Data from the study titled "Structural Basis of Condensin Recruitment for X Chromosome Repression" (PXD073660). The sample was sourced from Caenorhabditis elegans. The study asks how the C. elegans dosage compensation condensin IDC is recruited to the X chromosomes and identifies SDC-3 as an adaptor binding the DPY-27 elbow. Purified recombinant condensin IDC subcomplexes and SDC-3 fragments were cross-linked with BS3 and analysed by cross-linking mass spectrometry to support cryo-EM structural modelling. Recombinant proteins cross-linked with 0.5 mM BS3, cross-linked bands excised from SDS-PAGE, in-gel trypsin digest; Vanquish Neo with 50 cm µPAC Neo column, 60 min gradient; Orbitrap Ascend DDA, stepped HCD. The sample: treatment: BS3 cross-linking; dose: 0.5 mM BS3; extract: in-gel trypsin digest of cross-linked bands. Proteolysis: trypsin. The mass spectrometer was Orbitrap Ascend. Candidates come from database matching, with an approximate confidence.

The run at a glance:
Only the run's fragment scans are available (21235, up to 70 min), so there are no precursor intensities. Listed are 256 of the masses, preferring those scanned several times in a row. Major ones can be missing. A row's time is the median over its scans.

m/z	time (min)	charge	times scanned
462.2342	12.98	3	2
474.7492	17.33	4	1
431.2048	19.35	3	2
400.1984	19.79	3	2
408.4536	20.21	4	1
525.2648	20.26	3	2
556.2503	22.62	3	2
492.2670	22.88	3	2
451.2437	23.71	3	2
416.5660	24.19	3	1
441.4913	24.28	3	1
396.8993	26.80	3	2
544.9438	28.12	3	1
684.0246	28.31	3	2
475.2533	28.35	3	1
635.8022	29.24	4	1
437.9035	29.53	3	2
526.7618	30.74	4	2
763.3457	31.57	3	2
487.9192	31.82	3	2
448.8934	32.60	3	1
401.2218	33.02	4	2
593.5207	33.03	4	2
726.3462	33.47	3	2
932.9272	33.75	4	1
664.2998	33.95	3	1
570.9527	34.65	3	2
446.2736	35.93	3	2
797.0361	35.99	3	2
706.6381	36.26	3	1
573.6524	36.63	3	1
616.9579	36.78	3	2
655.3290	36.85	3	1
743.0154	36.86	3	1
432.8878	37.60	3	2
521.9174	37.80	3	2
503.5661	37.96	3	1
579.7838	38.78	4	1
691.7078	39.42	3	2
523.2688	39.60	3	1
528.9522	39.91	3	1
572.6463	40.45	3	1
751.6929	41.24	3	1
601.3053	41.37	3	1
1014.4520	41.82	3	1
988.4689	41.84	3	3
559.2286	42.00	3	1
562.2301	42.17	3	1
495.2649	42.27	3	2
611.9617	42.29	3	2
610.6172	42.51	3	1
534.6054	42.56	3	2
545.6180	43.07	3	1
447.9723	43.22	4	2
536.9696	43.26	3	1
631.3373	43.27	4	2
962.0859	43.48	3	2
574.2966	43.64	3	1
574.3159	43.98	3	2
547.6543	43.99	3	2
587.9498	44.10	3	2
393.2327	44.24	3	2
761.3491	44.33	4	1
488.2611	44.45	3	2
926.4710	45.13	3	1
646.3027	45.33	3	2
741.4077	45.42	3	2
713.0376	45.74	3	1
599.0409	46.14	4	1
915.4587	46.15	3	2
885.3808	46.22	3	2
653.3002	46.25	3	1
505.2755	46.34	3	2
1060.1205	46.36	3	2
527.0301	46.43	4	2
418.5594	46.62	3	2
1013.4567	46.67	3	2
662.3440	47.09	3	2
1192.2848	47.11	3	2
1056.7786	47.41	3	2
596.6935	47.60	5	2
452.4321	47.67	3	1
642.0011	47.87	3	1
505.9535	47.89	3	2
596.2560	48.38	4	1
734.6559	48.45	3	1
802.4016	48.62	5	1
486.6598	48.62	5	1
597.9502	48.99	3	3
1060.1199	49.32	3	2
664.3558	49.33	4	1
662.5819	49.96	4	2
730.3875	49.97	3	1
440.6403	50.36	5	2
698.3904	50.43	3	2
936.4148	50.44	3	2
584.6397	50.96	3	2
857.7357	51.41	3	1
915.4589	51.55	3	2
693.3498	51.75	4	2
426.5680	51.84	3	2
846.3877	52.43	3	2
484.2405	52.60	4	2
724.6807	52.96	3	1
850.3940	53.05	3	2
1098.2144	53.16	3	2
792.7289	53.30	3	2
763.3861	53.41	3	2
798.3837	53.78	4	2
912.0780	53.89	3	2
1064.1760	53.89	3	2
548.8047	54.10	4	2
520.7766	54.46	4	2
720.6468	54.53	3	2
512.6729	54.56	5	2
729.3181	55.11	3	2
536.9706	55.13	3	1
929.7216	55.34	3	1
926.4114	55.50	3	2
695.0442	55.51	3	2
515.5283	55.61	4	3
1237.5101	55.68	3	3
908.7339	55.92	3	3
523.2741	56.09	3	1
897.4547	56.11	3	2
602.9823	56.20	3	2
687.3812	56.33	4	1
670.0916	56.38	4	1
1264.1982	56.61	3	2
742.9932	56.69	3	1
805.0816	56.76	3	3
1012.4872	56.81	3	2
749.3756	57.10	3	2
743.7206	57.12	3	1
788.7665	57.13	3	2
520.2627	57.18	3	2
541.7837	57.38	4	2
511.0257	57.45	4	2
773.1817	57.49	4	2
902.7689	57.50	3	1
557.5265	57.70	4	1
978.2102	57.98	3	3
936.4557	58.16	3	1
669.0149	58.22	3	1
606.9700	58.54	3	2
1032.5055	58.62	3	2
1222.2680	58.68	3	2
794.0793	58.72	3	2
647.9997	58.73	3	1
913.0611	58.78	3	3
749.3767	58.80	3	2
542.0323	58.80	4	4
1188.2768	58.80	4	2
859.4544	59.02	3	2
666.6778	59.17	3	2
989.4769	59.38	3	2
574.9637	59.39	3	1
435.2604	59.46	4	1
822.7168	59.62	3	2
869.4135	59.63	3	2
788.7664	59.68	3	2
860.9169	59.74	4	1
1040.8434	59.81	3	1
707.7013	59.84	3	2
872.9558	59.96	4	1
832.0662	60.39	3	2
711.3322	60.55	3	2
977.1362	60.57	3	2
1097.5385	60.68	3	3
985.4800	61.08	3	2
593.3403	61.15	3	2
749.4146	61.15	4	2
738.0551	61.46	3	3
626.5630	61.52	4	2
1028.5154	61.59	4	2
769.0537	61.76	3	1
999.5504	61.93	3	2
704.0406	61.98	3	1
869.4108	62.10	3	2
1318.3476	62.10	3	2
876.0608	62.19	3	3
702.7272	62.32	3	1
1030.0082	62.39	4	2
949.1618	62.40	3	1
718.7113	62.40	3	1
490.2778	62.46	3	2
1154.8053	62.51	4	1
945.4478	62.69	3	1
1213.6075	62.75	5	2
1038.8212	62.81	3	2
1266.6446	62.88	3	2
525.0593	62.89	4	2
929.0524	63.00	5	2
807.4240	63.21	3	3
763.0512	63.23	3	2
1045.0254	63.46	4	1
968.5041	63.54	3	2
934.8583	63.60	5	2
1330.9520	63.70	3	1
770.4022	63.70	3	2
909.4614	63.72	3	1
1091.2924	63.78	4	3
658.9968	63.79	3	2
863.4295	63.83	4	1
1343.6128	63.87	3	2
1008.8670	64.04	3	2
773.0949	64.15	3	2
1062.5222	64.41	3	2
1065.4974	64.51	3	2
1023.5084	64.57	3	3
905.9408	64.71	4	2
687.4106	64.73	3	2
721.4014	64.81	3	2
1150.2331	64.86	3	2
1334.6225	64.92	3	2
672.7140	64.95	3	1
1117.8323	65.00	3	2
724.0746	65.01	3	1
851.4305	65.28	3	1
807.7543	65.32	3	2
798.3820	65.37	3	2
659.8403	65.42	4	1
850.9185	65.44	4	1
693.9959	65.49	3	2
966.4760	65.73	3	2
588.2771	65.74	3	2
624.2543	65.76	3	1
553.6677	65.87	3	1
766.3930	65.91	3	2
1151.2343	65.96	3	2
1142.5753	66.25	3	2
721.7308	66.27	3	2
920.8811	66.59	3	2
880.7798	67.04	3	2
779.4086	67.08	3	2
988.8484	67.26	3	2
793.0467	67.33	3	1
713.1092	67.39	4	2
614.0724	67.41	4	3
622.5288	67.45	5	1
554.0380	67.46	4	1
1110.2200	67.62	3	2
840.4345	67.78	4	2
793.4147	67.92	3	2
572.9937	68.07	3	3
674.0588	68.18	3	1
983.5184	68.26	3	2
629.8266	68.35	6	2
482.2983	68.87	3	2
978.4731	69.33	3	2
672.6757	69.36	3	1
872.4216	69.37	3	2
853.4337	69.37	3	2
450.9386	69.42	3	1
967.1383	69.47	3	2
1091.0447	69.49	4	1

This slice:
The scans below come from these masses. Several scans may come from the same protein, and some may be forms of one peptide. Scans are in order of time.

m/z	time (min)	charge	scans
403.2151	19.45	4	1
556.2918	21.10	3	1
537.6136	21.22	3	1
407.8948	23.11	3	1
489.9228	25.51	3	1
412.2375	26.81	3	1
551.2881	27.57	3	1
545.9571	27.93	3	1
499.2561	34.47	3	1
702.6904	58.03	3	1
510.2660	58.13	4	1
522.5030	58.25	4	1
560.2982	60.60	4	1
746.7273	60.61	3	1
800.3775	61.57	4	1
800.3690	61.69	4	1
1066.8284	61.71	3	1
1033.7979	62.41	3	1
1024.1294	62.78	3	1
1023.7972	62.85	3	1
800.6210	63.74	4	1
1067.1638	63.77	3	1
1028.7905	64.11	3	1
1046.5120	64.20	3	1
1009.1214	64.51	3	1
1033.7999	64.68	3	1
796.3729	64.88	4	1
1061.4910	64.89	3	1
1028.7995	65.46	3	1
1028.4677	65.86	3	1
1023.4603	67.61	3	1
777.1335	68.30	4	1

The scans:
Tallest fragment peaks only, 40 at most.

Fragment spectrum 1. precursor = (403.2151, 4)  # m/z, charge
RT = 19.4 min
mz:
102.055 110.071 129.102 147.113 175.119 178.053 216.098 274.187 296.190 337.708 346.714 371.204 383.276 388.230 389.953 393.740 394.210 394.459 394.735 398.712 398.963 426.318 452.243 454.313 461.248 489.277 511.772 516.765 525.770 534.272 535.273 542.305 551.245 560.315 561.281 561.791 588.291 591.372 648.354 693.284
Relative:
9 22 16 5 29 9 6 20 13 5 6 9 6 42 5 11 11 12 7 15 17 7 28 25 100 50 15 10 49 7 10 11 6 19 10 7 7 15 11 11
Peptide: RLLAHTNDEATNVR - near certain, 99%
Interpreted peaks: y1 at 175.119, y2 at 274.187, y3 at 388.230, y4 at 489.277, y5 at 560.315, b3 at 383.276, b4 at 454.313, b5 at 591.372, b5^2+ at 296.190, b6^2+ at 346.714, b8^2+ at 461.248, b9^2+ at 525.770, y3-NH3 at 371.204, y5-H2O at 542.305, b6-H2O^2+ at 337.708, b8-H2O^2+ at 452.243, b9-H2O^2+ at 516.765, a4 at 426.318, p-H2O^4+ at 398.712, p-NH3^4+ at 398.963, int TN at 216.098, immonium E at 102.055, immonium H at 110.071

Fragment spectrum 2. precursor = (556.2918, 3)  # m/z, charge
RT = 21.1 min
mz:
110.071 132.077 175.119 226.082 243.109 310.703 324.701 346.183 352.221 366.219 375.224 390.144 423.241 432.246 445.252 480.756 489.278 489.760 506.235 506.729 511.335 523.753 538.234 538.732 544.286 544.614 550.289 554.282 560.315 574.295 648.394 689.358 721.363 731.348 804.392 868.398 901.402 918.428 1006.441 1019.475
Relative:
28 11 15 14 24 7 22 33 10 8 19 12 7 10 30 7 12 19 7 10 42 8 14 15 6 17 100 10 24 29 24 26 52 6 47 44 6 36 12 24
Relative to scan 1, the neutral mass is about 57.02 Da heavier. The peaks in common include that scan's y1, y4 and y5. Moved by the same mass, divided by the ion's charge: scan 1's b4 to 511.335, b5 to 648.394, b5^2+ to 324.701, b6^2+ to 375.224, b8^2+ to 489.760.
Peptide: [Carbamidomethyl]-RLLAHTNDEATNVR - toss-up, 55%
Interpreted peaks: y1 at 175.119, y4 at 489.278, y5 at 560.315, y6 at 689.358, y7 at 804.392, y8 at 918.428, y9 at 1019.475, b4 at 511.335, b5 at 648.394, b5^2+ at 324.701, b6^2+ at 375.224, b7^2+ at 432.246, b8^2+ at 489.760, b9^2+ at 554.282, y8-NH3 at 901.402, b6-H2O^2+ at 366.219, b7-H2O^2+ at 423.241, b8-H2O^2+ at 480.756, p-H2O^3+ at 550.289, immonium H at 110.071

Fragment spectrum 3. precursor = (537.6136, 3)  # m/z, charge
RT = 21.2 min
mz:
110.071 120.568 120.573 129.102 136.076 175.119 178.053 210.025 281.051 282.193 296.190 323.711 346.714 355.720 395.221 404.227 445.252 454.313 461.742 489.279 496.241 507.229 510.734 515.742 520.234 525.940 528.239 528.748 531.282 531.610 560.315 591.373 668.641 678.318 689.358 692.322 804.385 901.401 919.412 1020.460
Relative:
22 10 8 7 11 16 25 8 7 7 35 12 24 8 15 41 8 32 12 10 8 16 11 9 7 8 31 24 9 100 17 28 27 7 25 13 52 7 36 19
Relative to scan 1, this peptide measures about 0.99 Da heavier. The peaks in common include that scan's b4, b5, b5^2+, b6^2+, y1, y4 and y5. Shifted by that mass, divided by the ion's charge: scan 1's b8^2+ to 461.742.
Peptide: RLLAHTN[Deamidated]DEATNVR - near certain, 99%
Interpreted peaks: y1 at 175.119, y4 at 489.279, y5 at 560.315, y6 at 689.358, y7 at 804.385, y8 at 919.412, y9 at 1020.460, y9^2+ at 510.734, b4 at 454.313, b5 at 591.373, b5^2+ at 296.190, b6^2+ at 346.714, b7^2+ at 404.227, b8^2+ at 461.742, y8-H2O at 901.401, b7-H2O^2+ at 395.221, p-H2O^3+ at 531.610, immonium H at 110.071

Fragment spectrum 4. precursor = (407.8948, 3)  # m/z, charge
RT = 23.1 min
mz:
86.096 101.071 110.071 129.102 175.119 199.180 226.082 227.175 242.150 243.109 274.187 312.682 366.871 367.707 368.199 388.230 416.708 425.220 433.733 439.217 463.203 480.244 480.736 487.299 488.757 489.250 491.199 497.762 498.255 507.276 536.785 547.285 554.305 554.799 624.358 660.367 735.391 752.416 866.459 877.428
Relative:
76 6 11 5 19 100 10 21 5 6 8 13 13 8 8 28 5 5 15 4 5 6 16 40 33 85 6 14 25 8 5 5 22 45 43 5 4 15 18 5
Peptide: LLQ[Deamidated]NQHVNVR - very likely, 95%; or LLQNQHVNVR with an M+1 precursor - long shot, 5%
Either deamidation, or the instrument picked a heavier isotope.
Interpreted peaks for the leading candidate: y1 at 175.119, y2 at 274.187, y3 at 388.230, y4 at 487.299, y5 at 624.358, y5^2+ at 312.682, y6 at 752.416, y7 at 866.459, y7^2+ at 433.733, y8^2+ at 498.255, y9^2+ at 554.799, b2 at 227.175, y7-NH3^2+ at 425.220, a2 at 199.180, int NQ at 243.109, immonium L/I at 86.096, immonium Q at 101.071, immonium H at 110.071

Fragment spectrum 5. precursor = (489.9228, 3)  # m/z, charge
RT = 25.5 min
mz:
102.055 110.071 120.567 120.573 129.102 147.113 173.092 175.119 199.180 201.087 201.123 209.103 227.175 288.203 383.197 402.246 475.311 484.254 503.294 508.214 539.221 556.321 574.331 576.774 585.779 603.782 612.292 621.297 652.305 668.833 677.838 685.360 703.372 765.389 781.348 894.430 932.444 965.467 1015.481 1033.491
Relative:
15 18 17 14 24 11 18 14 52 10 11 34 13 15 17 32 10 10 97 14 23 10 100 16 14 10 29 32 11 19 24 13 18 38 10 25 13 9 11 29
Peptide: LLAHTNDEATNVR[Methyl] - toss-up, 45%
Interpreted peaks: y2 at 288.203, y3 at 402.246, y4 at 503.294, y5 at 574.331, y6 at 703.372, y8 at 932.444, y9 at 1033.491, y10^2+ at 585.779, y11^2+ at 621.297, y12^2+ at 677.838, b2 at 227.175, b7 at 765.389, b7^2+ at 383.197, b8 at 894.430, b9 at 965.467, y5-H2O at 556.321, y6-H2O at 685.360, y9-H2O at 1015.481, y10-H2O^2+ at 576.774, y11-H2O^2+ at 612.292, y12-H2O^2+ at 668.833, a2 at 199.180, int AT at 173.092, int EA at 201.087, int AH at 209.103, immonium E at 102.055, immonium H at 110.071

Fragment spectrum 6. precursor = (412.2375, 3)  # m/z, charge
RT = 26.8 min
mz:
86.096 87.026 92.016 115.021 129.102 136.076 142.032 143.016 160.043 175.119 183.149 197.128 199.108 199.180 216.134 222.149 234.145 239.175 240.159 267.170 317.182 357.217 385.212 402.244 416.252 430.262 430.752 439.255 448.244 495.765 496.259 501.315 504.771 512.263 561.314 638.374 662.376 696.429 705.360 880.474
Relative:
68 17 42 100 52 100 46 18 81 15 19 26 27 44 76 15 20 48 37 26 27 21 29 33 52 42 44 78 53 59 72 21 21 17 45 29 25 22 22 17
Peptide: LLQNQHVNVR[Methyl] - long shot, 35%
Interpreted peaks: y3 at 402.244, y4 at 501.315, y5 at 638.374, y7 at 880.474, y8^2+ at 504.771, y9^2+ at 561.314, y8-NH3^2+ at 496.259, a2 at 199.180, immonium L/I at 86.096

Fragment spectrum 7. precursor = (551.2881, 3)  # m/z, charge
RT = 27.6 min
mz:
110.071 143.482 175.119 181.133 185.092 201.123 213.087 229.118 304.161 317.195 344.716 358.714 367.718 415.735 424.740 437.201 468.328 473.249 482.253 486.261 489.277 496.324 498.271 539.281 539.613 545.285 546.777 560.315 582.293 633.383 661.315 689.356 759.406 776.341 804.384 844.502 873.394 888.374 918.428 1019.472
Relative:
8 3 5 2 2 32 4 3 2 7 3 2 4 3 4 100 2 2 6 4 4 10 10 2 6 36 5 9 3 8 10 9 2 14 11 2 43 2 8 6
Compared with scan 1, the neutral mass is about 42.01 Da heavier. The peaks in common include scan 1's y1, y4 and y5. Moved by the same mass, divided by the ion's charge: scan 1's b4 to 496.324, b5 to 633.383, b5^2+ to 317.195, b6^2+ to 367.718, b8^2+ to 482.253.
Peptide: [Acetyl]-RLLAHTNDEATNVR - likely, 65%
Interpreted peaks: y1 at 175.119, y4 at 489.277, y5 at 560.315, y6 at 689.356, y7 at 804.384, y8 at 918.428, y9 at 1019.472, b4 at 496.324, b5 at 633.383, b5^2+ at 317.195, b6^2+ at 367.718, b7^2+ at 424.740, b8^2+ at 482.253, b9^2+ at 546.777, b10^2+ at 582.293, b6-H2O^2+ at 358.714, b7-H2O^2+ at 415.735, b8-H2O^2+ at 473.249, a4 at 468.328, p-H2O^3+ at 545.285, immonium H at 110.071

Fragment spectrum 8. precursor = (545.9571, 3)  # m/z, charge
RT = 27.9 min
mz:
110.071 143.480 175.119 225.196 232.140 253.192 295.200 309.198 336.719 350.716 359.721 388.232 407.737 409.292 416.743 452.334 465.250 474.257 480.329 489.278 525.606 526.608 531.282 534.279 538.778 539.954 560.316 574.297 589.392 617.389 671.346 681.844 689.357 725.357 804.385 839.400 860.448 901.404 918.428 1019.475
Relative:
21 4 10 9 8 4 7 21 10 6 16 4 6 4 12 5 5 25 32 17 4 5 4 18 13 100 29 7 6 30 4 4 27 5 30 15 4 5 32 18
Relative to scan 1, the neutral mass is about 26.02 Da heavier. Shared peaks include that scan's y1, y3, y4 and y5. Moved by the same mass, divided by the ion's charge: that scan's b3 to 409.292, b4 to 480.329, b5 to 617.389, b5^2+ to 309.198, b6^2+ to 359.721.
Peptide: [Delta:H(2)C(2)]-RLLAHTNDEATNVR - likely, 80%
Interpreted peaks: y1 at 175.119, y3 at 388.232, y4 at 489.278, y5 at 560.316, y6 at 689.357, y7 at 804.385, y8 at 918.428, y9 at 1019.475, b3 at 409.292, b4 at 480.329, b5 at 617.389, b5^2+ at 309.198, b6^2+ at 359.721, b7^2+ at 416.743, b8^2+ at 474.257, b9^2+ at 538.778, b10^2+ at 574.297, b12^2+ at 681.844, y6-H2O at 671.346, y8-NH3 at 901.404, b6-H2O^2+ at 350.716, b7-H2O^2+ at 407.737, b8-H2O^2+ at 465.250, a4 at 452.334, a5 at 589.392, p-H2O^3+ at 539.954, immonium H at 110.071

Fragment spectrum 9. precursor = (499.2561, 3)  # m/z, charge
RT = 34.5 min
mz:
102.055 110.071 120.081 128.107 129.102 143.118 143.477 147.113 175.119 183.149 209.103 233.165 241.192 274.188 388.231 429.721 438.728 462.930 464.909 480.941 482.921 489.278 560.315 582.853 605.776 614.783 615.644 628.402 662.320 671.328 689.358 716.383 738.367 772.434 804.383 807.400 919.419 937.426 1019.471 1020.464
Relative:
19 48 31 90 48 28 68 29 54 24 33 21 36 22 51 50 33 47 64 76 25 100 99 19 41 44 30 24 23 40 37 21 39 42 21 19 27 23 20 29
Against scan 1, this peptide measures about 114.08 Da lighter. Recurring here: that scan's y1, y2, y3, y4 and y5.
Peptide: [Acetyl]-LLAHTNDEATNVR - likely, 80%
Interpreted peaks: y1 at 175.119, y2 at 274.188, y3 at 388.231, y4 at 489.278, y5 at 560.315, y6 at 689.358, y7 at 804.383, y9 at 1019.471, b7 at 807.400, y11-NH3^2+ at 605.776, y12-NH3^2+ at 662.320, b8-NH3 at 919.419, a1 at 128.107, a2 at 241.192, int AH at 209.103, immonium E at 102.055, immonium H at 110.071

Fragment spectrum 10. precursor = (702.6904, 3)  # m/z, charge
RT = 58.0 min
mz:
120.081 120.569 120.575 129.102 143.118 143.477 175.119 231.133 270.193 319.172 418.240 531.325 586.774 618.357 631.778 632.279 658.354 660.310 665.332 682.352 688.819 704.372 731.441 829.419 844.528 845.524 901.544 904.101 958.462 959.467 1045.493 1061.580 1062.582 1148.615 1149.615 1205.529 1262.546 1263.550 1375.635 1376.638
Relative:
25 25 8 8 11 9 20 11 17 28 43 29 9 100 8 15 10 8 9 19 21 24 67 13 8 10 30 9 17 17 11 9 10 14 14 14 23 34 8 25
Peptide: RIPEE[Carbamidomethyl]FESC[Carbamidomethyl]GLLSIVGSR - long shot, 35%; or RIPE[Carbamidomethyl]EFESC[Carbamidomethyl]GLLSIVGSR - long shot, 35%; or [Carbamidomethyl]-RIPEEFESC[Carbamidomethyl]GLLSIVGSR - long shot, 5%
The peaks do not settle the modification site.
Interpreted peaks for the leading candidate: y1 at 175.119, y3 at 319.172, y4 at 418.240, y5 at 531.325, y6 at 618.357, y7 at 731.441, y8 at 844.528, y9 at 901.544, y10 at 1061.580, y11 at 1148.615, b2 at 270.193, b5 at 682.352, b6 at 829.419, b7 at 958.462, b8 at 1045.493, b9 at 1205.529, b10 at 1262.546, b10^2+ at 631.778, b11 at 1375.635, b5-NH3 at 665.332, immonium F at 120.081, b7 iso1 at 959.467, y10 iso1 at 1062.582, y11 iso1 at 1149.615, b10 iso1 at 1263.550

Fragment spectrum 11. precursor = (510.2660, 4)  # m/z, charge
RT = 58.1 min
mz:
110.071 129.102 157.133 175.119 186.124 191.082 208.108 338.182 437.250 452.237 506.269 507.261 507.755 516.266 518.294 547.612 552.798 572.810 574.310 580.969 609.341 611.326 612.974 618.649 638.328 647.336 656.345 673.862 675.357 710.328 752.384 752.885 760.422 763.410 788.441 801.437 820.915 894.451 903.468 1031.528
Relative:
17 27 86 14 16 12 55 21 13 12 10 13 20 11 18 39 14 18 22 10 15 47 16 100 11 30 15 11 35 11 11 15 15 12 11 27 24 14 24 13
Peptide: AINVHDLMLQDITHVYR - very likely, 90%
Interpreted peaks: y1 at 175.119, y2 at 338.182, y3 at 437.250, y4 at 574.310, y5 at 675.357, y6 at 788.441, y7 at 903.468, y7^2+ at 452.237, y8 at 1031.528, y8^2+ at 516.266, y9^2+ at 572.810, y10^2+ at 638.328, y12^2+ at 752.384, y13^2+ at 820.915, y13^3+ at 547.612, y15^3+ at 618.649, y16^3+ at 656.345, b7 at 763.410, b8 at 894.451, y8-H2O^2+ at 507.261, y8-NH3^2+ at 507.755, a2 at 157.133, immonium H at 110.071, y12^2+ iso1 at 752.885

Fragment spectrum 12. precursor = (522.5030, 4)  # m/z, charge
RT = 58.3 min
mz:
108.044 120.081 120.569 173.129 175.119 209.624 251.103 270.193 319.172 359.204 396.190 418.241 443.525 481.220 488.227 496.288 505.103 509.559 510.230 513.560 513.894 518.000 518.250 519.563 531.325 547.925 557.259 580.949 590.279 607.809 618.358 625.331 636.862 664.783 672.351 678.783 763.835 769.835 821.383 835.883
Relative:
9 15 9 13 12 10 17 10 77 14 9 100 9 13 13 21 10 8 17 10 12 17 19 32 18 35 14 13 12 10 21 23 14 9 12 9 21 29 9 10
Peptide: RIPEEFESC[Carbamidomethyl]GLLSIVGSR with a calcium ion in place of two protons (+37.947 Da); the site is not settled - very likely, 90%
Interpreted peaks: y1 at 175.119, y3 at 319.172, y4 at 418.241, y4^2+ at 209.624, y5 at 531.325, y6 at 618.358, b2 at 270.193, b4 at 496.288, b5 at 625.331, b11^2+ at 678.783, b13-H2O^2+ at 769.835, p-H2O^4+ at 518.000, p-NH3^4+ at 518.250, immonium F at 120.081

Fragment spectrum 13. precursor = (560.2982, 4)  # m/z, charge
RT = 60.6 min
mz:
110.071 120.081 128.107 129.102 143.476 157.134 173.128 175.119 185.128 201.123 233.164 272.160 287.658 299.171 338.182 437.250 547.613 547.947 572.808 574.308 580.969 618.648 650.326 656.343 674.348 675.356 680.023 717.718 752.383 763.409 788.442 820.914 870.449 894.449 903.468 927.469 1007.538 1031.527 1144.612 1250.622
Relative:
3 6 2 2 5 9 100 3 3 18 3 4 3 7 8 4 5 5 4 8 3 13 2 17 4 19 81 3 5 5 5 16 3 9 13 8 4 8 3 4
Compared with scan 11, this peptide measures about 200.13 Da heavier. The peaks in common include that scan's y7, y8, y9^2+, y12^2+, y13^2+, y13^3+, y15^3+ and y16^3+.
Peptide: SLAINVHDLMLQDITHVYR - near certain, 99%
Interpreted peaks: y1 at 175.119, y2 at 338.182, y3 at 437.250, y4 at 574.308, y4^2+ at 287.658, y5 at 675.356, y6 at 788.442, y7 at 903.468, y8 at 1031.527, y9 at 1144.612, y9^2+ at 572.808, y12^2+ at 752.383, y13^2+ at 820.914, y13^3+ at 547.613, y14^2+ at 870.449, y15^2+ at 927.469, y15^3+ at 618.648, y16^3+ at 656.343, y17^3+ at 680.023, y18^3+ at 717.718, b2 at 201.123, b3 at 272.160, a2 at 173.128, int LA-CO at 157.134, int LA at 185.128, int AIN at 299.171, immonium H at 110.071, y13^3+ iso1 at 547.947

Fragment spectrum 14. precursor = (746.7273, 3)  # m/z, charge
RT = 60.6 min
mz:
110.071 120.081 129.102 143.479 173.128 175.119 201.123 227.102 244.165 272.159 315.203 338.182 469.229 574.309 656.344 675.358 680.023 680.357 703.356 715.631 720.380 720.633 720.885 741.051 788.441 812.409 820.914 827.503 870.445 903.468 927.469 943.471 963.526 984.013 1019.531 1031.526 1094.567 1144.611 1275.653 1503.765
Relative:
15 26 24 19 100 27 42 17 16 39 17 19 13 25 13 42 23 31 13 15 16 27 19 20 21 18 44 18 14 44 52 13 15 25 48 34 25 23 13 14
Same neutral mass as scan 13, in a different charge state and at about the same time. The peaks in common include scan 13's y7, y8, y9, y13^2+, y14^2+, y15^2+, y16^3+ and y17^3+.
Peptide: SLAINVHDLMLQDITHVYR - near certain, 99%
Interpreted peaks: y1 at 175.119, y2 at 338.182, y4 at 574.309, y5 at 675.358, y6 at 788.441, y7 at 903.468, y8 at 1031.526, y9 at 1144.611, y10 at 1275.653, y12 at 1503.765, y13^2+ at 820.914, y14^2+ at 870.445, y15^2+ at 927.469, y16^2+ at 984.013, y16^3+ at 656.344, y17^2+ at 1019.531, y17^3+ at 680.023, b2 at 201.123, b3 at 272.159, b9 at 963.526, b10 at 1094.567, y13-NH3^2+ at 812.409, a2 at 173.128, a3 at 244.165, p-NH3^3+ at 741.051, immonium H at 110.071, y17^3+ iso1 at 680.357

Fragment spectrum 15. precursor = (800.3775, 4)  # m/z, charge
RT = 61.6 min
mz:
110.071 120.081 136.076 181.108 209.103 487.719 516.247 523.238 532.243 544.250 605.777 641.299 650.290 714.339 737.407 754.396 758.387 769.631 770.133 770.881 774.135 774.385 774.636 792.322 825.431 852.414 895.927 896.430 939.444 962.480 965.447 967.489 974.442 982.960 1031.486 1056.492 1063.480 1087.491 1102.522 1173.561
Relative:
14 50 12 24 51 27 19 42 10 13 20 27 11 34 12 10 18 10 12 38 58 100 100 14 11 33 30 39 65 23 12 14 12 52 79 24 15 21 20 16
Peptide: MSTLHALADM[Oxidation]FSSSYLSQSLC[Carbamidomethyl]DTFASRR - very likely, 90%
Interpreted peaks: y6 at 737.407, y12^2+ at 714.339, y13^2+ at 770.881, y14^2+ at 852.414, y15^2+ at 895.927, y16^2+ at 939.444, y17^2+ at 982.960, y18^2+ at 1056.492, b7 at 754.396, b8 at 825.431, b10 at 1087.491, b10^2+ at 544.250, y17-NH3^2+ at 974.442, immonium H at 110.071, immonium F at 120.081, immonium Y at 136.076, y15^2+ iso1 at 896.430

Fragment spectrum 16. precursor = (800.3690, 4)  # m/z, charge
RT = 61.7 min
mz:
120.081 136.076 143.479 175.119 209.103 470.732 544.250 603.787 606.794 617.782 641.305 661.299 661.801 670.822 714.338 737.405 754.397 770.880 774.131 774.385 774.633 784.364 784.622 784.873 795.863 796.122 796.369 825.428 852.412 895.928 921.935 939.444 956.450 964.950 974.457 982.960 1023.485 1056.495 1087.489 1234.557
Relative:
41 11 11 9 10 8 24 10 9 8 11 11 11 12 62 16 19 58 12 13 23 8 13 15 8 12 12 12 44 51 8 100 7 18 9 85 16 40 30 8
Same precursor as scan 15 and at about the same time. Recurring here: scan 15's y6, y12^2+, y13^2+, y14^2+, y15^2+, y16^2+, y17^2+ and y18^2+.
Peptide: MSTLHALADM[Oxidation]FSSSYLSQSLC[Carbamidomethyl]DTFASRR - near certain, 98%
Interpreted peaks: y1 at 175.119, y6 at 737.405, y10^2+ at 606.794, y11^2+ at 670.822, y12^2+ at 714.338, y13^2+ at 770.880, y14^2+ at 852.412, y15^2+ at 895.928, y16^2+ at 939.444, y17^2+ at 982.960, y18^2+ at 1056.495, b6 at 641.305, b7 at 754.397, b8 at 825.428, b9^2+ at 470.732, b10 at 1087.489, b10^2+ at 544.250, b11 at 1234.557, b11^2+ at 617.782, b12^2+ at 661.299, p-H2O^4+ at 795.863, p-NH3^4+ at 796.122, int HA at 209.103, immonium F at 120.081, immonium Y at 136.076, b12^2+ iso1 at 661.801, p-NH3^4+ iso1 at 796.369

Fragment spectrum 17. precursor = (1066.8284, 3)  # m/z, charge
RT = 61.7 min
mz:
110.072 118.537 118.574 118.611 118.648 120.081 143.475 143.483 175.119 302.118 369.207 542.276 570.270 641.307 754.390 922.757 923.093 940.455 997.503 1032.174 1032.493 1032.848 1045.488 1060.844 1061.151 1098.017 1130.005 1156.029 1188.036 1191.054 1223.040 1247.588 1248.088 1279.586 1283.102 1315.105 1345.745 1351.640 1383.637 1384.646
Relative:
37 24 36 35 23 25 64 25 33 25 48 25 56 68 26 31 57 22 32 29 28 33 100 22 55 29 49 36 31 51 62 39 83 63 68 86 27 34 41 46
The same neutral mass as scan 16, at another charge and at about the same time. Recurring here: that scan's b6, b7 and y1.
Peptide: MSTLHALADM[Oxidation]FSSSYLSQSLC[Carbamidomethyl]DTFASRR - very likely, 90%
Interpreted peaks: y1 at 175.119, y6^2+ at 369.207, y19^2+ at 1130.005, y21^2+ at 1223.040, y22^2+ at 1279.586, y23^2+ at 1315.105, y24^2+ at 1383.637, b5 at 570.270, b6 at 641.307, b7 at 754.390, b9 at 940.455, y19-CH4SO^2+ at 1098.017, y22-CH4SO^2+ at 1247.588, y23-CH4SO^2+ at 1283.102, y24-CH4SO^2+ at 1351.640, b3-H2O at 302.118, a5 at 542.276, p-CH4SO^3+ at 1045.488, p-NH3^3+ at 1061.151, immonium H at 110.072, immonium F at 120.081, y22-CH4SO^2+ iso1 at 1248.088

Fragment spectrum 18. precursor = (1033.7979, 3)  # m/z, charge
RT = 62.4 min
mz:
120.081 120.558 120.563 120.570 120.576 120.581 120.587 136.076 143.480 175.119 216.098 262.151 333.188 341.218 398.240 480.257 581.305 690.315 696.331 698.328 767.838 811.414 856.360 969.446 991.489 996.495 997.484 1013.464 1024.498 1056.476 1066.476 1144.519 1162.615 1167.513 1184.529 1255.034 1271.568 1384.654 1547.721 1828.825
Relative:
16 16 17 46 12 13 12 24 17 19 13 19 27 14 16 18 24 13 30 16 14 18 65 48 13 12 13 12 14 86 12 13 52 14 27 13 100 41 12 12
Peptide: MSTLH[Carbamidomethyl]ALADM[Oxidation]FSSSYLSQSLC[Carbamidomethyl]DTFASR - toss-up, 50%; or [Carbamidomethyl]-MSTLHALADM[Oxidation]FSSSYLSQSLC[Carbamidomethyl]DTFASR - long shot, 15%; or M[Carbamidomethyl]STLHALADM[Oxidation]FSSSYLSQSLC[Carbamidomethyl]DTFASR - long shot, 5%
The peaks do not settle the modification site.
Interpreted peaks for the leading candidate: y1 at 175.119, y2 at 262.151, y3 at 333.188, y4 at 480.257, y5 at 581.305, y6 at 696.331, y7 at 856.360, y8 at 969.446, y9 at 1056.476, y10 at 1184.529, y11 at 1271.568, y12 at 1384.654, y13 at 1547.721, b6 at 698.328, b7 at 811.414, b9 at 997.484, b10 at 1144.519, b16 at 1828.825, y10-NH3 at 1167.513, b14-H2O^2+ at 767.838, b18-H2O^2+ at 1013.464, int SQ at 216.098, immonium F at 120.081, immonium Y at 136.076

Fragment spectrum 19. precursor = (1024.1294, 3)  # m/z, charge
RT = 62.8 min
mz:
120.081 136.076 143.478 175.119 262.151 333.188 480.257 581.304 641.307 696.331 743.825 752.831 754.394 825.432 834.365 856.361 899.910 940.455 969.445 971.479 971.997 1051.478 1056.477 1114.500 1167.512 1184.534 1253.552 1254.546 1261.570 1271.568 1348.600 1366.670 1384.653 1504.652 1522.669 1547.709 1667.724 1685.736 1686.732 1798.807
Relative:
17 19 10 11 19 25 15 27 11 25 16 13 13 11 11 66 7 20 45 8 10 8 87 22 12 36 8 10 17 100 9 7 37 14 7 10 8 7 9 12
Peptide: M[Oxidation]STLHALADMFSS[Formyl]SYLSQSLC[Carbamidomethyl]DTFASR - long shot, 15%; or M[Oxidation]STLHALADMFSSS[Formyl]YLSQSLC[Carbamidomethyl]DTFASR - long shot, 15%; or M[Oxidation]STLHALADMFS[Formyl]SSYLSQSLC[Carbamidomethyl]DTFASR - long shot, 15%; or M[Oxidation]S[Formyl]TLHALADMFSSSYLSQSLC[Carbamidomethyl]DTFASR - long shot, 15%
The peaks do not settle the modification site.
Interpreted peaks for the leading candidate: y1 at 175.119, y2 at 262.151, y3 at 333.188, y4 at 480.257, y5 at 581.304, y6 at 696.331, y7 at 856.361, y8 at 969.445, y9 at 1056.477, y10 at 1184.534, y11 at 1271.568, y12 at 1384.653, y13 at 1547.709, y10-NH3 at 1167.512, y11-H2O at 1253.552, y11-NH3 at 1254.546, immonium F at 120.081, immonium Y at 136.076

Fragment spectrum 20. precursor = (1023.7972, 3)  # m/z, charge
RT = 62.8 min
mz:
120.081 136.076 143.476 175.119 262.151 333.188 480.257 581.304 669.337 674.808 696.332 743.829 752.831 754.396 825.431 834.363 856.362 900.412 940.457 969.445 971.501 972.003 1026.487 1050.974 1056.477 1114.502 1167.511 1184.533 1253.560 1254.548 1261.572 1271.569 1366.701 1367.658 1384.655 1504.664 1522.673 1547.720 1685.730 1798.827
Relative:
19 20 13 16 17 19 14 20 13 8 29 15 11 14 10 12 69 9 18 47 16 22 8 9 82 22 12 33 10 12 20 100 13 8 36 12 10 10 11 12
Peptide: none found

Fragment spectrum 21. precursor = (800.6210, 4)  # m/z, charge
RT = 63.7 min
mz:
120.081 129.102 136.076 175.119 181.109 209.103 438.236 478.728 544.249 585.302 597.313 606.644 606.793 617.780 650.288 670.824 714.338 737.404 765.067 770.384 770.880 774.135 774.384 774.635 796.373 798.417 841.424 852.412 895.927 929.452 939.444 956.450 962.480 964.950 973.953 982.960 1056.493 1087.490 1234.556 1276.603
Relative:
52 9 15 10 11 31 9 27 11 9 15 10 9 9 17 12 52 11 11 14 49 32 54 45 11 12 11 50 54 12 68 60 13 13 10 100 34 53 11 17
Peptide: M[Oxidation]STLHALADMFSSSYLSQSLC[Carbamidomethyl]DTFASRR with an M+1 precursor - very likely, 95%
Interpreted peaks: y1 at 175.119, y6 at 737.404, y10^2+ at 606.793, y11^2+ at 670.824, y12^2+ at 714.338, y13^2+ at 770.880, y14^2+ at 852.412, y15^2+ at 895.927, y16^2+ at 939.444, y17^2+ at 982.960, y18^2+ at 1056.493, b7 at 770.384, b8 at 841.424, b9 at 956.450, b9^2+ at 478.728, b10 at 1087.490, b10^2+ at 544.249, b11 at 1234.556, b11^2+ at 617.780, y17-H2O^2+ at 973.953, int HA-CO at 181.109, int HA at 209.103, immonium F at 120.081, immonium Y at 136.076

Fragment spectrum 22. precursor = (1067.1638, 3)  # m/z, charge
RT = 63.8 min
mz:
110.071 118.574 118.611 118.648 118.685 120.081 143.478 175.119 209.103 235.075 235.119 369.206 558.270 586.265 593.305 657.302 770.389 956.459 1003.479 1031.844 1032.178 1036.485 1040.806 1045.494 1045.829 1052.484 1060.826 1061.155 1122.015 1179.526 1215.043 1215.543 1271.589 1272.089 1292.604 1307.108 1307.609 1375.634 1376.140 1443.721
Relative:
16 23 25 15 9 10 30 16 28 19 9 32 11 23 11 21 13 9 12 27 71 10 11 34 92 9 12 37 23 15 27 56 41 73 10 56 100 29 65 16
Peptide: M[Oxidation]STLHALADMFSSSYLSQSLC[Carbamidomethyl]DTFASRR with an M+1 precursor - very likely, 90%
Interpreted peaks: y1 at 175.119, y6^2+ at 369.206, y19^2+ at 1122.015, y20^2+ at 1179.526, y21^2+ at 1215.043, y22^2+ at 1271.589, y23^2+ at 1307.108, y24^2+ at 1375.634, b2 at 235.075, b5 at 586.265, b6 at 657.302, b7 at 770.389, b9 at 956.459, b6-CH4SO at 593.305, a5 at 558.270, p-CH4SO^3+ at 1045.494, p-H2O^3+ at 1060.826, p-NH3^3+ at 1061.155, immonium H at 110.071, immonium F at 120.081, p-CH4SO^3+ iso1 at 1045.829, y21^2+ iso1 at 1215.543, y22^2+ iso1 at 1272.089, y23^2+ iso1 at 1307.609, y24^2+ iso1 at 1376.140

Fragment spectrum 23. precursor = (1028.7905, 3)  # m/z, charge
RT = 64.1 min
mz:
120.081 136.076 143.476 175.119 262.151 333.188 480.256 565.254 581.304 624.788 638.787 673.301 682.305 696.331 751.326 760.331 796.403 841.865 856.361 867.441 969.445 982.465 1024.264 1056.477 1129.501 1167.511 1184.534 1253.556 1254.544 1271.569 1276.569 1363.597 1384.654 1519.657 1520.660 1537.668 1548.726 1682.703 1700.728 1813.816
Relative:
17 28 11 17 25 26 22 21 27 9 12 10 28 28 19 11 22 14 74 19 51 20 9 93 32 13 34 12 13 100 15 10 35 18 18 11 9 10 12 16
Peptide: none found

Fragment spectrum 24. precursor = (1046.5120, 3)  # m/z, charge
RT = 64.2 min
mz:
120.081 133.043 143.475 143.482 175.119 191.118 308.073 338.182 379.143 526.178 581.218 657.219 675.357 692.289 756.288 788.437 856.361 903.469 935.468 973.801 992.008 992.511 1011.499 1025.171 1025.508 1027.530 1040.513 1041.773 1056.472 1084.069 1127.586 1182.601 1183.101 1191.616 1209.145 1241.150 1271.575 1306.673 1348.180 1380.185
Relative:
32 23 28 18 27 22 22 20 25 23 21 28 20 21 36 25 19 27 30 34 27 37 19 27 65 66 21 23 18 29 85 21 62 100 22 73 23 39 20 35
Compared with scan 13, this peptide measures about 899.35 Da heavier. The peaks in common include that scan's y1, y2, y5, y6 and y7.
Peptide: AFC[Carbamidomethyl]M[Oxidation]MVQSLAINVHDLM[Oxidation]LQDITHVYR - very likely, 90%
Interpreted peaks: y1 at 175.119, y2 at 338.182, y5 at 675.357, y6 at 788.437, y7 at 903.469, y15^2+ at 935.468, y16^2+ at 992.008, y17^2+ at 1027.530, y18^2+ at 1084.069, y19^2+ at 1127.586, y20^2+ at 1191.616, y21^2+ at 1241.150, y22^2+ at 1306.673, y23^2+ at 1380.185, y24^3+ at 973.801, b3 at 379.143, b4 at 526.178, b5 at 657.219, b6 at 756.288, y20-H2O^2+ at 1182.601, y20-NH3^2+ at 1183.101, y21-CH4SO^2+ at 1209.145, y23-CH4SO^2+ at 1348.180, b6-CH4SO at 692.289, a2 at 191.118, p-CH4SO^3+ at 1025.171, int C[Carbamidomethyl]M[Oxidation] at 308.073, immonium F at 120.081, immonium C(cam) at 133.043, y16^2+ iso1 at 992.511, p-CH4SO^3+ iso1 at 1025.508

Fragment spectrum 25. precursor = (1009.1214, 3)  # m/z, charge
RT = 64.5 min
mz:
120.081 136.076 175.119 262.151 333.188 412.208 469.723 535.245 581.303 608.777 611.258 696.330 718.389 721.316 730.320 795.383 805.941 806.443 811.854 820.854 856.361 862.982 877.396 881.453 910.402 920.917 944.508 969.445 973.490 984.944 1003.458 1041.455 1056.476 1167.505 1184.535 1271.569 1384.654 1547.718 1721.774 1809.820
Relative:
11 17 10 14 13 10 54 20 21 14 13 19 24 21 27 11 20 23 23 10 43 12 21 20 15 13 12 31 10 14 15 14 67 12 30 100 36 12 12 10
Peptide: unknown

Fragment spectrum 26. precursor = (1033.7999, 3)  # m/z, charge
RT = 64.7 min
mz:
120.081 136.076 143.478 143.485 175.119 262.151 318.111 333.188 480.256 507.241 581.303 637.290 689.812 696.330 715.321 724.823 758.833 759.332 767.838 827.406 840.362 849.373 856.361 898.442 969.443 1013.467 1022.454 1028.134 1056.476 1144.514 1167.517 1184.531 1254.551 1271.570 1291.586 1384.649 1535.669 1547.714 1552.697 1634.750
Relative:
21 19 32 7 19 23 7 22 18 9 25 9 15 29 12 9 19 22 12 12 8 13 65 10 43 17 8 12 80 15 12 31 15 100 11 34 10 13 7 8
Peptide: M[Oxidation]STLH[Carbamidomethyl]ALADMFSSSYLSQSLC[Carbamidomethyl]DTFASR - likely, 65%
Interpreted peaks: y1 at 175.119, y2 at 262.151, y3 at 333.188, y4 at 480.256, y5 at 581.303, y6 at 696.330, y7 at 856.361, y8 at 969.443, y9 at 1056.476, y10 at 1184.531, y11 at 1271.570, y12 at 1384.649, y13 at 1547.714, y14 at 1634.750, b7 at 827.406, b8 at 898.442, b9 at 1013.467, b9^2+ at 507.241, b10 at 1144.514, b11 at 1291.586, b12^2+ at 689.812, b18^2+ at 1022.454, y10-NH3 at 1167.517, y11-NH3 at 1254.551, b3-H2O at 318.111, b11-H2O^2+ at 637.290, b14-H2O^2+ at 767.838, b15-H2O^2+ at 849.373, p-NH3^3+ at 1028.134, immonium F at 120.081, immonium Y at 136.076

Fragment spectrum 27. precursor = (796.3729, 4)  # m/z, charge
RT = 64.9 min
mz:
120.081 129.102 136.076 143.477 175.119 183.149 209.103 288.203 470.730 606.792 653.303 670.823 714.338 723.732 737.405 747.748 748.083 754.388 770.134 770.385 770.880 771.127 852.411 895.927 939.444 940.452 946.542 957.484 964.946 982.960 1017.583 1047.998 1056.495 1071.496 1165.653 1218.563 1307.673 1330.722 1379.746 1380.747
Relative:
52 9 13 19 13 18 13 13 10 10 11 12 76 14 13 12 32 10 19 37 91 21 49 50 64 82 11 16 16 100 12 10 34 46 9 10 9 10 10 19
Against scan 16, this peptide measures about 15.98 Da lighter. Recurring here: scan 16's y11^2+, y12^2+, y13^2+, y14^2+, y15^2+, y16^2+, y17^2+ and y18^2+. Moved by the same mass, divided by the ion's charge: that scan's b10 to 1071.496, b11 to 1218.563, b12^2+ to 653.303.
Peptide: MSTLHALADMFSSSYLSQSLC[Carbamidomethyl]DTFASRR - very likely, 90%
Interpreted peaks: y1 at 175.119, y6 at 737.405, y10^2+ at 606.792, y11^2+ at 670.823, y12^2+ at 714.338, y13^2+ at 770.880, y14^2+ at 852.411, y15^2+ at 895.927, y16^2+ at 939.444, y17^2+ at 982.960, y18^2+ at 1056.495, b7 at 754.388, b9 at 940.452, b9^2+ at 470.730, b10 at 1071.496, b11 at 1218.563, b12^2+ at 653.303, int HA at 209.103, immonium F at 120.081, immonium Y at 136.076

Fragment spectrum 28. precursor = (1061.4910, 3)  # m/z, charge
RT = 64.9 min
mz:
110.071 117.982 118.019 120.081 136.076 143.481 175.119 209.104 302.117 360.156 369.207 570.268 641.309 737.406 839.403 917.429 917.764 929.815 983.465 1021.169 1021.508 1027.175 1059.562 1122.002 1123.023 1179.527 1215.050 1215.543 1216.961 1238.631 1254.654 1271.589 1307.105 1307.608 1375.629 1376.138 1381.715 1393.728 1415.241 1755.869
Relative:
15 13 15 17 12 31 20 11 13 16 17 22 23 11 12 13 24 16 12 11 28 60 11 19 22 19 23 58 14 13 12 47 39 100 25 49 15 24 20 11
Compared with scan 16, this peptide measures about 16.00 Da lighter. Shared peaks include that scan's b6, y1 and y6.
Peptide: MSTLHALADMFSSSYLSQSLC[Carbamidomethyl]DTFASRR - very likely, 90%
Interpreted peaks: y1 at 175.119, y6 at 737.406, y6^2+ at 369.207, y19^2+ at 1122.002, y20^2+ at 1179.527, y21^2+ at 1215.050, y22^2+ at 1271.589, y23^2+ at 1307.105, y24^2+ at 1375.629, b5 at 570.268, b6 at 641.309, b3-H2O at 302.117, immonium H at 110.071, immonium F at 120.081, immonium Y at 136.076, y21^2+ iso1 at 1215.543, y23^2+ iso1 at 1307.608, y24^2+ iso1 at 1376.138

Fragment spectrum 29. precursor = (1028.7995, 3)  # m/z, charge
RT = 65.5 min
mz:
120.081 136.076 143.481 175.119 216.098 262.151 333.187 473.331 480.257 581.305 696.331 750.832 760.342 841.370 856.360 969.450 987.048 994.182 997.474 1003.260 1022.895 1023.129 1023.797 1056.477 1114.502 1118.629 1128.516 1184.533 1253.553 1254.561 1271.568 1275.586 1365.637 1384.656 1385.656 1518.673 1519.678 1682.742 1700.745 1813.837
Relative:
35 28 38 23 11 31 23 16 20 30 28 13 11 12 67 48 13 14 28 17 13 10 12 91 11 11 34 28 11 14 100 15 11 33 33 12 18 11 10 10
Peptide: no reliable match

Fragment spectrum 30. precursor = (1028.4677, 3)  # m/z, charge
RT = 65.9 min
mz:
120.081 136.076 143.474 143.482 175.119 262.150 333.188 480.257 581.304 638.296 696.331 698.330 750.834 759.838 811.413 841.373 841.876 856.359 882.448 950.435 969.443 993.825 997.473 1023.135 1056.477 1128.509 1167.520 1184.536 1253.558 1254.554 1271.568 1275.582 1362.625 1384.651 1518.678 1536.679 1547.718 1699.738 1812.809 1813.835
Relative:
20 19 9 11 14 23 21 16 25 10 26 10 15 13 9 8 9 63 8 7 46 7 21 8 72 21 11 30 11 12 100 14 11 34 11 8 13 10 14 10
Peptide: MSTLH[Carbamidomethyl]ALADMFSSSYLSQSLC[Carbamidomethyl]DTFASR - toss-up, 55%; or [Carbamidomethyl]-MSTLHALADMFSSSYLSQSLC[Carbamidomethyl]DTFASR - long shot, 5%; or M[Carbamidomethyl]STLHALADMFSSSYLSQSLC[Carbamidomethyl]DTFASR - long shot, 5%
The peaks do not settle the modification site.
Interpreted peaks for the leading candidate: y1 at 175.119, y2 at 262.150, y3 at 333.188, y4 at 480.257, y5 at 581.304, y6 at 696.331, y7 at 856.359, y8 at 969.443, y9 at 1056.477, y10 at 1184.536, y11 at 1271.568, y12 at 1384.651, y13 at 1547.718, b6 at 698.330, b7 at 811.413, b8 at 882.448, b9 at 997.473, b10 at 1128.509, b11 at 1275.582, b11^2+ at 638.296, b12 at 1362.625, b14 at 1536.679, b15 at 1699.738, b17^2+ at 950.435, y10-NH3 at 1167.520, y11-H2O at 1253.558, b14-H2O at 1518.678, b14-H2O^2+ at 759.838, b15-H2O^2+ at 841.373, immonium F at 120.081, immonium Y at 136.076, b15-H2O^2+ iso1 at 841.876, y11-H2O iso1 at 1254.554

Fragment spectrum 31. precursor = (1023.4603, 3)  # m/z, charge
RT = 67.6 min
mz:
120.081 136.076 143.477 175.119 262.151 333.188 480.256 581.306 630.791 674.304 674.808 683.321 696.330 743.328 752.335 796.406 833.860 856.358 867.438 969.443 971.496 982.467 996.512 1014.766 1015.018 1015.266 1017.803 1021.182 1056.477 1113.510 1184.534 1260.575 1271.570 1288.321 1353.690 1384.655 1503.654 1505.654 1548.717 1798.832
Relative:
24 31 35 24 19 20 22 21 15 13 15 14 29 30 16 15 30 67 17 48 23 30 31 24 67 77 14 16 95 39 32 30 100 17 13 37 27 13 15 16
Peptide: no peptide assigned

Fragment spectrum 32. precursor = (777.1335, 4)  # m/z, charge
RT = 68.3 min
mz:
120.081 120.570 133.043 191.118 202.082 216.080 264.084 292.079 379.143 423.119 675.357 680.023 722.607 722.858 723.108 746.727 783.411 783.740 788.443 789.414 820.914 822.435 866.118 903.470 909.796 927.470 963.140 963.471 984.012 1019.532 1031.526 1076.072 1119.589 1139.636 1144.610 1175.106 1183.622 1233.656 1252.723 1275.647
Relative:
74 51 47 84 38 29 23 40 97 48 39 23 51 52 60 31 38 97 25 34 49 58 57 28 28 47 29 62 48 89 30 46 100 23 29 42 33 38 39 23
Against scan 24, the neutral mass is about 32.01 Da lighter. The peaks in common include scan 24's b3, y5, y6 and y7. Moved by the same mass, divided by the ion's charge: that scan's y24^3+ to 963.140.
Peptide: AFC[Carbamidomethyl]MMVQSLAINVHDLMLQDITHVYR - near certain, 99%
Interpreted peaks: y5 at 675.357, y6 at 788.443, y7 at 903.470, y8 at 1031.526, y9 at 1144.610, y10 at 1275.647, y13^2+ at 820.914, y15^2+ at 927.470, y16^2+ at 984.012, y17^2+ at 1019.532, y17^3+ at 680.023, y18^2+ at 1076.072, y19^2+ at 1119.589, y19^3+ at 746.727, y20^2+ at 1183.622, y20^3+ at 789.414, y21^3+ at 822.435, y22^3+ at 866.118, y23^3+ at 909.796, y24^3+ at 963.140, y24^4+ at 722.607, b3 at 379.143, y20-NH3^2+ at 1175.106, a2 at 191.118, int C[Carbamidomethyl]M-CO at 264.084, int C[Carbamidomethyl]M at 292.079, int C[Carbamidomethyl]MM at 423.119, immonium F at 120.081, immonium C(cam) at 133.043, y24^4+ iso1 at 722.858, y24^4+ iso2 at 723.108, y24^3+ iso1 at 963.471

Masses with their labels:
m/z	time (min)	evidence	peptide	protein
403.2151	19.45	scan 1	RLLAHTNDEATNVR	dpy-28
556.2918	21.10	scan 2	[Carbamidomethyl]-RLLAHTNDEATNVR (uncertain)	dpy-28, if the peptide is right
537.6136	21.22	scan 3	RLLAHTN[Deamidated]DEATNVR	dpy-28
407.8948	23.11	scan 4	LLQ[Deamidated]NQHVNVR	dpy-28
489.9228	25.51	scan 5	LLAHTNDEATNVR[Methyl] (only a guess)	dpy-28, if the peptide is right
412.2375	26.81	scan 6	LLQNQHVNVR[Methyl] (only a guess)	dpy-28, if the peptide is right
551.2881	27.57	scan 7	[Acetyl]-RLLAHTNDEATNVR (uncertain)	dpy-28, if the peptide is right
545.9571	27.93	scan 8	[Delta:H(2)C(2)]-RLLAHTNDEATNVR (uncertain)	dpy-28, if the peptide is right
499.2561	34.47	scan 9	[Acetyl]-LLAHTNDEATNVR (uncertain)	dpy-28, if the peptide is right
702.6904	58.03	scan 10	RIPEE[Carbamidomethyl]FESC[Carbamidomethyl]GLLSIVGSR (only a guess)	dpy-28, if the peptide is right
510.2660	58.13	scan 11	AINVHDLMLQDITHVYR	dpy-28
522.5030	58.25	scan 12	RIPEEFESC[Carbamidomethyl]GLLSIVGSR + a calcium ion in place of two protons (+37.947 Da) (site open)	dpy-28
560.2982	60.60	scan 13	SLAINVHDLMLQDITHVYR	dpy-28
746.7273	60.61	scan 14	SLAINVHDLMLQDITHVYR	dpy-28
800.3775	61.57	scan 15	MSTLHALADM[Oxidation]FSSSYLSQSLC[Carbamidomethyl]DTFASRR	dpy-28
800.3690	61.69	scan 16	MSTLHALADM[Oxidation]FSSSYLSQSLC[Carbamidomethyl]DTFASRR	dpy-28
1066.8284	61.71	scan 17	MSTLHALADM[Oxidation]FSSSYLSQSLC[Carbamidomethyl]DTFASRR	dpy-28
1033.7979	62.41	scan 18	MSTLH[Carbamidomethyl]ALADM[Oxidation]FSSSYLSQSLC[Carbamidomethyl]DTFASR (uncertain)	dpy-28, if the peptide is right
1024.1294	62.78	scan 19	M[Oxidation]STLHALADMFSS[Formyl]SYLSQSLC[Carbamidomethyl]DTFASR (only a guess)	dpy-28, if the peptide is right
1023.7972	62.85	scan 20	unassigned	-
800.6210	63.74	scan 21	M[Oxidation]STLHALADMFSSSYLSQSLC[Carbamidomethyl]DTFASRR with an M+1 precursor	dpy-28
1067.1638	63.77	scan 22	M[Oxidation]STLHALADMFSSSYLSQSLC[Carbamidomethyl]DTFASRR with an M+1 precursor	dpy-28
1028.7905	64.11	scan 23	unassigned	-
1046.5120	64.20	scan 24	AFC[Carbamidomethyl]M[Oxidation]MVQSLAINVHDLM[Oxidation]LQDITHVYR	dpy-28
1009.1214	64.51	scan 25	unassigned	-
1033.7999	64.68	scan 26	M[Oxidation]STLH[Carbamidomethyl]ALADMFSSSYLSQSLC[Carbamidomethyl]DTFASR (uncertain)	dpy-28, if the peptide is right
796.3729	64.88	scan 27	MSTLHALADMFSSSYLSQSLC[Carbamidomethyl]DTFASRR	dpy-28
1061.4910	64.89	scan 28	MSTLHALADMFSSSYLSQSLC[Carbamidomethyl]DTFASRR	dpy-28
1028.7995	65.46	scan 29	unassigned	-
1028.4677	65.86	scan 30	MSTLH[Carbamidomethyl]ALADMFSSSYLSQSLC[Carbamidomethyl]DTFASR (uncertain)	dpy-28, if the peptide is right
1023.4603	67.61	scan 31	unassigned	-
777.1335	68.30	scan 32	AFC[Carbamidomethyl]MMVQSLAINVHDLMLQDITHVYR	dpy-28

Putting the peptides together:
- Scans 1, 3, 4, 11, 12, 13, 14, 15, 16, 17, 21, 22, 24, 27, 28 and 32: 7 peptides of Condensin complex subunit 1 (dpy-28, Q9U2M1). These scans cover residues 360-423, 432-445 and 460-477 of its 1499 residues. Scans 2, 5, 6, 7, 8, 9, 10, 18, 19, 26 and 30 may belong here too.